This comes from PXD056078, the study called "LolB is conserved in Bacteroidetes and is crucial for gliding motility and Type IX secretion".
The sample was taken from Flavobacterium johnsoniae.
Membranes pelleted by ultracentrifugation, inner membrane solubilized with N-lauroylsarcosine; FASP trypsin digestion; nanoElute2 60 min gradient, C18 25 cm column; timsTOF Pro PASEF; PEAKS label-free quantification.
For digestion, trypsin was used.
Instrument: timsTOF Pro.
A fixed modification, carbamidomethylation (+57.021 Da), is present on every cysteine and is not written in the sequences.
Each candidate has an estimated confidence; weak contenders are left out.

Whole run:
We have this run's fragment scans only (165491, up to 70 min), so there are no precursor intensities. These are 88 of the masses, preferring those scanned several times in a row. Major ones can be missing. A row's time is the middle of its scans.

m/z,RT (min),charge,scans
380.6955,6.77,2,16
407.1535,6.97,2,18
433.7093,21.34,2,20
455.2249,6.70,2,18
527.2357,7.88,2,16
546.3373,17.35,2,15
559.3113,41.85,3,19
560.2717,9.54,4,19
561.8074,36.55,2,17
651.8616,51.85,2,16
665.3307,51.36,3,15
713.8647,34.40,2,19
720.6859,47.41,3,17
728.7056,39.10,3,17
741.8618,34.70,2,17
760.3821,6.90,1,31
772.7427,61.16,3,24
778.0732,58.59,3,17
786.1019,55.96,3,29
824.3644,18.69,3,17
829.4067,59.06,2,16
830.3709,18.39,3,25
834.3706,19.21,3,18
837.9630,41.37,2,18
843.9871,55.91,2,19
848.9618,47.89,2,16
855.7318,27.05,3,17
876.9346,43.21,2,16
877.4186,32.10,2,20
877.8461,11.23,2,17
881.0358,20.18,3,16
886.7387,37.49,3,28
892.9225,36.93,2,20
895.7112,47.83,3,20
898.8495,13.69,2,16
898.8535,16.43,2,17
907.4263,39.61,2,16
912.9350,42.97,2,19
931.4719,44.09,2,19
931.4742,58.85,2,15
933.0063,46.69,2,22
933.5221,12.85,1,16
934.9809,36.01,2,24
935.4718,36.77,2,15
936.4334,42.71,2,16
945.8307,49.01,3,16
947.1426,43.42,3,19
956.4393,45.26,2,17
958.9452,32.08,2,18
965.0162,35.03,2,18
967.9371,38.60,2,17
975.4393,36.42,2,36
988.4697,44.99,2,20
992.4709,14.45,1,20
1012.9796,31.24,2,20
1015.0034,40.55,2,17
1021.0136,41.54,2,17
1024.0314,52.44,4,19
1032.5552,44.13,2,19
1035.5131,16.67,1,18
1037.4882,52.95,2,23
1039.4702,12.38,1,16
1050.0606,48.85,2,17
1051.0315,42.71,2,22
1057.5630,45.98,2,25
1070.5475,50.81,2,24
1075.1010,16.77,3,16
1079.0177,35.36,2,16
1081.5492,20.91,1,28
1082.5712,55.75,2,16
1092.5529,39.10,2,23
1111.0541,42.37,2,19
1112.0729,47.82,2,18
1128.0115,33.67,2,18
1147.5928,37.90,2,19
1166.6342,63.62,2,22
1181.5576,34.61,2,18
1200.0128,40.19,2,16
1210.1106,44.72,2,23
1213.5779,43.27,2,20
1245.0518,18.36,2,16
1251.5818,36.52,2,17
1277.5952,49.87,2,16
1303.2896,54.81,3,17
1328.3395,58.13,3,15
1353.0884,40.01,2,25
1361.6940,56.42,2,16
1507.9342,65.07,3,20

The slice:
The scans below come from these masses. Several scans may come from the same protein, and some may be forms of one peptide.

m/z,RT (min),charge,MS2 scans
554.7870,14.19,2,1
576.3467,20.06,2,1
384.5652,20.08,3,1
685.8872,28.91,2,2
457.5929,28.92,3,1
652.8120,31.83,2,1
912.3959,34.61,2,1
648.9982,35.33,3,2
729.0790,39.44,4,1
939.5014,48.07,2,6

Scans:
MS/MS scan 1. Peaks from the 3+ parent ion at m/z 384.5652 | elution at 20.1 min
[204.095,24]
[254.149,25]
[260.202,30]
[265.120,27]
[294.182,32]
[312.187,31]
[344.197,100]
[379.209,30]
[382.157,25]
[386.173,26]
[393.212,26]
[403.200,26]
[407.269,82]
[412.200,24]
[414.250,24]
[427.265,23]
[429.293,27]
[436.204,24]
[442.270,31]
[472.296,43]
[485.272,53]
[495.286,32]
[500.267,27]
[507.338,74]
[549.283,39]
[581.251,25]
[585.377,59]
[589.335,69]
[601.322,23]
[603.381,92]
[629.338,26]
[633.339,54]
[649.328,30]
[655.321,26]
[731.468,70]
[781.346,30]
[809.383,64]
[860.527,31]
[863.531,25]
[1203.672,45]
Peak identities: {"int. PVF": 344.20, "y5": 603.38, "y3": 407.27, "y6": 731.47, "int. KPVF": 472.30, "y7": 860.53, "y2": 260.20, "b3-H2O": 403.20, "b5-NH3": 629.34, "a3": 393.21}
Top candidate: KYEKPVFLK
Probability: 0.95
Lower-ranked matches: none close
Protein: Outer membrane receptor proteins, mostly Fe transport (SAMN05444388_113112, A0A1M5UEQ7)

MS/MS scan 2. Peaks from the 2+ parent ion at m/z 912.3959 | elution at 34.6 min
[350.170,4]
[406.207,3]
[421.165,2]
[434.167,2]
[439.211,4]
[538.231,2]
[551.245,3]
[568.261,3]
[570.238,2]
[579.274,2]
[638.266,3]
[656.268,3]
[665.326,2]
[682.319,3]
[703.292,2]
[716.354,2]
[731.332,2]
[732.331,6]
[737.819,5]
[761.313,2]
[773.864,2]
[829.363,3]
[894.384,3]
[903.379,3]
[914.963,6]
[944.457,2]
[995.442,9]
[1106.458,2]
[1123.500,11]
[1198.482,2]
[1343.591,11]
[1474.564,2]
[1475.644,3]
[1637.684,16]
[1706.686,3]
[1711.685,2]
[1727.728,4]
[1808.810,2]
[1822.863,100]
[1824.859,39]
Peak identities: {"y12": 1637.68, "y8": 1123.50, "y10": 1343.59, "y7": 995.44, "y11++": 737.82, "b3": 350.17, "y3": 439.21, "y13-H2O": 1706.69, "y4": 568.26, "y6": 894.38, "p-H2O++": 903.38, "b7": 829.36, "y4-NH3": 551.25, "b5": 538.23, "y8-NH3": 1106.46, "y5": 731.33}
Top candidate: VSYMGYQTYYEEYK
Probability: 0.99
Lower-ranked matches: none close
Protein: Outer membrane receptor proteins, mostly Fe transport (SAMN05444388_113112, A0A1M5UEQ7)

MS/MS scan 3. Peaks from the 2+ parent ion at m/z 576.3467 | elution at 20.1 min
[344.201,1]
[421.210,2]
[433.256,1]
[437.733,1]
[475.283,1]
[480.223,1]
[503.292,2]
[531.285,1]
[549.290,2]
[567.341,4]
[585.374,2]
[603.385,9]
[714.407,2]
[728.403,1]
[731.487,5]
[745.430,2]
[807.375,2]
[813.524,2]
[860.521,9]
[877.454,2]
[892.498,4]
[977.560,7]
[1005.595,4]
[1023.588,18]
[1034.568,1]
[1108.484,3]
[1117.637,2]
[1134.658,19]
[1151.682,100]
Peak identities: {"p": 1151.68, "y8": 1023.59, "y5": 603.39, "y7": 860.52, "y6": 731.49, "b8": 1005.60, "p-H2O++": 567.34, "b7": 892.50, "b6": 745.43, "b3": 421.21, "b8++": 503.29, "b6-NH3": 728.40, "b4-H2O": 531.29, "int. PVF": 344.20}
Top candidate: KYEKPVFLK
Probability: 0.99
Lower-ranked matches: none close
Protein: Outer membrane receptor proteins, mostly Fe transport (SAMN05444388_113112, A0A1M5UEQ7)

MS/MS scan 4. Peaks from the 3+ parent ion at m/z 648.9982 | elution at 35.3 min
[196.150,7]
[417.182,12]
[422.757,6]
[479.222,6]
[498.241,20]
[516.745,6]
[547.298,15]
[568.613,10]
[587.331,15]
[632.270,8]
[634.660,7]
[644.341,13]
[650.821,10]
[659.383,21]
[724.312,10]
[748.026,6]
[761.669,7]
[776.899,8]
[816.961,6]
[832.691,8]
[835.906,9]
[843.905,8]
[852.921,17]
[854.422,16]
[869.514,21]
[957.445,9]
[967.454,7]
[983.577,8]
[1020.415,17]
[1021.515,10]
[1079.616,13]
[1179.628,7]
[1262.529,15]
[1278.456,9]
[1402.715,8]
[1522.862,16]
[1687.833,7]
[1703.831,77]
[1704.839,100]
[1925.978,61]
Peak identities: {"y16 M+1": 1704.84, "y16": 1703.83, "y6": 659.38, "b8-H2O": 854.42, "y12++": 644.34, "int. PGFD": 417.18, "y16-NH3++": 843.91, "y13": 1402.72, "y8++": 422.76}
Top candidate: QLPGFDVDNDGKITVNGR
Probability: 0.90
Lower-ranked matches: none close
Protein: Outer membrane receptor proteins, mostly Fe transport (SAMN05444388_113112, A0A1M5UEQ7)

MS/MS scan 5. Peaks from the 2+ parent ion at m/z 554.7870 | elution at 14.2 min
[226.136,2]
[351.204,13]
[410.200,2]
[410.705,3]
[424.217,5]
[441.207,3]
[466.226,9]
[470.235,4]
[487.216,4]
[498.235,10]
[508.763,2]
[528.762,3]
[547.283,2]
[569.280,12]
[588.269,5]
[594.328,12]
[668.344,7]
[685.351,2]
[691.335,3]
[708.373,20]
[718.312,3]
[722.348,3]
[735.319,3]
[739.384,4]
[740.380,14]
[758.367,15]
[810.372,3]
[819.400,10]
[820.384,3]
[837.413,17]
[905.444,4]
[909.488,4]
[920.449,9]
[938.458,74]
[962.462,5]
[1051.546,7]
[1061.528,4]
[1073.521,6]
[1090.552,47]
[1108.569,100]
Peak identities: {"p": 1108.57, "y8": 938.46, "y6": 708.37, "y7": 837.41, "b7": 758.37, "y3": 351.20, "y5": 594.33, "y7-H2O": 819.40, "y4": 466.23, "y8-H2O": 920.45, "y9": 1051.55, "b9": 962.46, "b8": 905.44, "int. ENKD": 487.22, "y6-NH3": 691.34, "y7-NH3": 820.38, "y7-H2O++": 410.20}
Top candidate: GLTENKDFGK
Probability: 0.99
Lower-ranked matches: none close
Protein: Outer membrane receptor proteins, mostly Fe transport (SAMN05444388_113112, A0A1M5UEQ7)

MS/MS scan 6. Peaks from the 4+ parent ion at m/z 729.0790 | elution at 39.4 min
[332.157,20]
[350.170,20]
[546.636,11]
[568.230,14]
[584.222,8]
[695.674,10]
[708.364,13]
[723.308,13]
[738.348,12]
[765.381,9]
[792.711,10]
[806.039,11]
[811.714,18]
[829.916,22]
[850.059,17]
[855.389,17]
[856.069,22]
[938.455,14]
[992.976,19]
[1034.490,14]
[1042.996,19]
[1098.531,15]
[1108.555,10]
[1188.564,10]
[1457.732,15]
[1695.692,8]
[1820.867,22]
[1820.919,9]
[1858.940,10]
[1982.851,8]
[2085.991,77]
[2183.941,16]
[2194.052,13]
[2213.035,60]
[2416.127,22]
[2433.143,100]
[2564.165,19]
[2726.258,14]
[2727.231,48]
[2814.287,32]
Against scan 2, the neutral mass is about 1089.51 Da heavier. The peaks in common include that scan's b3. Moved by the same mass: that scan's y5 to 1820.87 (y15 here), y8 to 2213.04 (y18 here), y10 to 2433.14 (y20 here), y12 to 2727.23 (y22 here).
Peak identities: {"y20": 2433.14, "y18": 2213.04, "y22": 2727.23, "y23": 2814.29, "y20-NH3": 2416.13, "y15": 1820.87, "b3-H2O": 332.16, "b3": 350.17, "y17++": 1043.00, "y21": 2564.17, "y20+++": 811.71, "y21+++": 855.39, "y18-NH3++": 1098.53, "y8": 938.46, "y17-NH3++": 1034.49, "y6": 708.36, "y18+++": 738.35, "y10": 1108.56, "y17+++": 695.67, "y19+++": 792.71, "y19++": 1188.56}
Top candidate: VSYMGYQTYYEEYKGLTENKDFGK
Probability: 0.90
Lower-ranked matches: none close
Protein: Outer membrane receptor proteins, mostly Fe transport (SAMN05444388_113112, A0A1M5UEQ7)

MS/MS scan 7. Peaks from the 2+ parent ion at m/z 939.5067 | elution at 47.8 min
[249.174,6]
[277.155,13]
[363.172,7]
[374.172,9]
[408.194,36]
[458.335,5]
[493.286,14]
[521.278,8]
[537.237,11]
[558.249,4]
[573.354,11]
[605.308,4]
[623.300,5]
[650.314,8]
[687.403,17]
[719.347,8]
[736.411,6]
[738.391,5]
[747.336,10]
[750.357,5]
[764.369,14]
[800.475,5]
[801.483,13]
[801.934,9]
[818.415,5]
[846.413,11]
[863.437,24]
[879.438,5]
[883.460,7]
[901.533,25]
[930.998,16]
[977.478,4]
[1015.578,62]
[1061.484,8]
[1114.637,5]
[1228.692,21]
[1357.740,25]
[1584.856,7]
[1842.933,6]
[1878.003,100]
Peak identities: {"p": 1878.00, "y9": 1015.58, "b3": 408.19, "y12": 1357.74, "y8": 901.53, "b7": 863.44, "y11": 1228.69, "y6": 687.40, "p-NH3++": 931.00, "a4": 493.29, "b6": 764.37, "b2": 277.16, "y5": 573.35, "b7-NH3": 846.41, "int. YMIE": 537.24, "b6-NH3": 747.34, "int. MIE": 374.17, "b9-NH3": 1061.48, "b5": 650.31, "b4": 521.28, "y14-NH3": 1584.86, "y7": 800.48, "y4": 458.34, "y10": 1114.64, "b8": 977.48}
Top candidate: LYMIENVNTLNDVVIK
Probability: 0.99
Lower-ranked matches: none close
Protein: Outer membrane receptor proteins, mostly Fe transport (SAMN05444388_113112, A0A1M5UEQ7)

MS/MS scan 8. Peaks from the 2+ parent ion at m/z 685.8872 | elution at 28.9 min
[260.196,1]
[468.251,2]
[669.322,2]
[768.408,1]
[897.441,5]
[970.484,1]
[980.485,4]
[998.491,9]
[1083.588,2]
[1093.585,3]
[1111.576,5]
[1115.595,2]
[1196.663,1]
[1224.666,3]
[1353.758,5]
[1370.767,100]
Peak identities: {"p": 1370.77, "b9": 998.49, "b10": 1111.58, "b8": 897.44, "b9-H2O": 980.49, "b11": 1224.67, "b10-H2O": 1093.59, "b6": 669.32, "b4": 468.25, "y10": 1115.60, "a11": 1196.66, "b7": 768.41, "y2": 260.20}
Top candidate: VRPDSNVETLLK
Probability: 0.99
Lower-ranked matches: none close
Protein: Outer membrane receptor proteins, mostly Fe transport (SAMN05444388_113112, A0A1M5UEQ7)

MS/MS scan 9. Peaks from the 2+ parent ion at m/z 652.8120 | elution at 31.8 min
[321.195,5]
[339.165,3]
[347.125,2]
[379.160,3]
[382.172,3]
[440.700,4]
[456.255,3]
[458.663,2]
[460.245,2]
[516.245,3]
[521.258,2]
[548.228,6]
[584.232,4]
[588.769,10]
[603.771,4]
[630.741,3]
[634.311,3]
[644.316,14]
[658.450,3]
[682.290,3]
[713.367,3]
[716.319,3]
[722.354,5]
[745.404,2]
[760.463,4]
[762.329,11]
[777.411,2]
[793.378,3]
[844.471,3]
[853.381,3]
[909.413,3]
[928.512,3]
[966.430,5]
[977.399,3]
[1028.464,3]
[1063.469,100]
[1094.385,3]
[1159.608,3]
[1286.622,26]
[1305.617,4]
Peak identities: {"y10": 1063.47, "y7": 762.33, "y11++": 588.77, "y5": 548.23, "b3-H2O": 321.20, "y9": 966.43, "y8": 909.41, "int. PGFDV": 516.25}
Top candidate: QLPGFDVDNDGK
Probability: 0.99
Lower-ranked matches: none close
Protein: Outer membrane receptor proteins, mostly Fe transport (SAMN05444388_113112, A0A1M5UEQ7)

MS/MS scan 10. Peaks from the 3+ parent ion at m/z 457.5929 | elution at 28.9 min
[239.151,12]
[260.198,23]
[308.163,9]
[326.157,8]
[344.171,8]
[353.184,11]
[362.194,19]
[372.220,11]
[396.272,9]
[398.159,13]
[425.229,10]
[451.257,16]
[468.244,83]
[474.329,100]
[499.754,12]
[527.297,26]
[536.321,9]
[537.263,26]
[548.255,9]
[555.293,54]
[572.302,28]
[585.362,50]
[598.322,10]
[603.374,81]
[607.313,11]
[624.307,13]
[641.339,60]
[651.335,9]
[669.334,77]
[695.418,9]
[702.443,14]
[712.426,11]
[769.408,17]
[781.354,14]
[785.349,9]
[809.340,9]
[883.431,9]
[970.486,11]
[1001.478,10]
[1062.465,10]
Peak identities: {"y4": 474.33, "y5": 603.37, "b6": 669.33, "a6": 641.34, "b5": 555.29, "y5-H2O": 585.36, "a5": 527.30, "y2": 260.20, "y6": 702.44, "b2-NH3": 239.15, "b9++": 499.75}
Top candidate: VRPDSNVETLLK
Probability: 0.99
Lower-ranked matches: none close
Protein: Outer membrane receptor proteins, mostly Fe transport (SAMN05444388_113112, A0A1M5UEQ7)

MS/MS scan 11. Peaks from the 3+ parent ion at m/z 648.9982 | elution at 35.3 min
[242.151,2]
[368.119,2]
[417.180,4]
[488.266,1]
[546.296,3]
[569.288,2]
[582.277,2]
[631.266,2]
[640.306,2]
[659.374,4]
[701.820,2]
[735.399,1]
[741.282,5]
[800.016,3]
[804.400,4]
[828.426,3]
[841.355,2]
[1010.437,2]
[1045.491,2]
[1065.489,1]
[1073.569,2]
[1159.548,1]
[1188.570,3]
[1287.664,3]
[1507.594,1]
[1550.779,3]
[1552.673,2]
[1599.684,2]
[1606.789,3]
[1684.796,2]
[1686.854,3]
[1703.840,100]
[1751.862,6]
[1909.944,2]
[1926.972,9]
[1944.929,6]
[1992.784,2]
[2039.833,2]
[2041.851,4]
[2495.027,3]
Peak identities: {"y16": 1703.84, "y6": 659.37, "int. PGFD": 417.18, "y15": 1606.79, "y5": 546.30, "y12": 1287.66, "b2": 242.15, "y10": 1073.57, "b6-H2O": 640.31}
Top candidate: QLPGFDVDNDGKITVNGR
Probability: 0.90
Lower-ranked matches: none close
Protein: Outer membrane receptor proteins, mostly Fe transport (SAMN05444388_113112, A0A1M5UEQ7)

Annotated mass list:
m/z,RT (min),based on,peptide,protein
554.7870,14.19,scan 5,GLTENKDFGK,"Outer membrane receptor proteins, mostly Fe transport (A0A1M5UEQ7)"
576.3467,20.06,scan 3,KYEKPVFLK,"Outer membrane receptor proteins, mostly Fe transport (A0A1M5UEQ7)"
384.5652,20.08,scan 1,KYEKPVFLK,"Outer membrane receptor proteins, mostly Fe transport (A0A1M5UEQ7)"
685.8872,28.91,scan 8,VRPDSNVETLLK,"Outer membrane receptor proteins, mostly Fe transport (A0A1M5UEQ7)"
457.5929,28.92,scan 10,VRPDSNVETLLK,"Outer membrane receptor proteins, mostly Fe transport (A0A1M5UEQ7)"
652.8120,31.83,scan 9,QLPGFDVDNDGK,"Outer membrane receptor proteins, mostly Fe transport (A0A1M5UEQ7)"
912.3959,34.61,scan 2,VSYMGYQTYYEEYK,"Outer membrane receptor proteins, mostly Fe transport (A0A1M5UEQ7)"
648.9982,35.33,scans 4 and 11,QLPGFDVDNDGKITVNGR,"Outer membrane receptor proteins, mostly Fe transport (A0A1M5UEQ7)"
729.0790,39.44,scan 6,VSYMGYQTYYEEYKGLTENKDFGK,"Outer membrane receptor proteins, mostly Fe transport (A0A1M5UEQ7)"
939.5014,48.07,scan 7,LYMIENVNTLNDVVIK,"Outer membrane receptor proteins, mostly Fe transport (A0A1M5UEQ7)"

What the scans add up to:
- Scans 1, 2, 3, 4, 5, 6, 7, 8, 9, 10 and 11: 8 peptides of Outer membrane receptor proteins, mostly Fe transport (SAMN05444388_113112, A0A1M5UEQ7). These scans cover residues 72-120 and 142-171 of its 920 residues.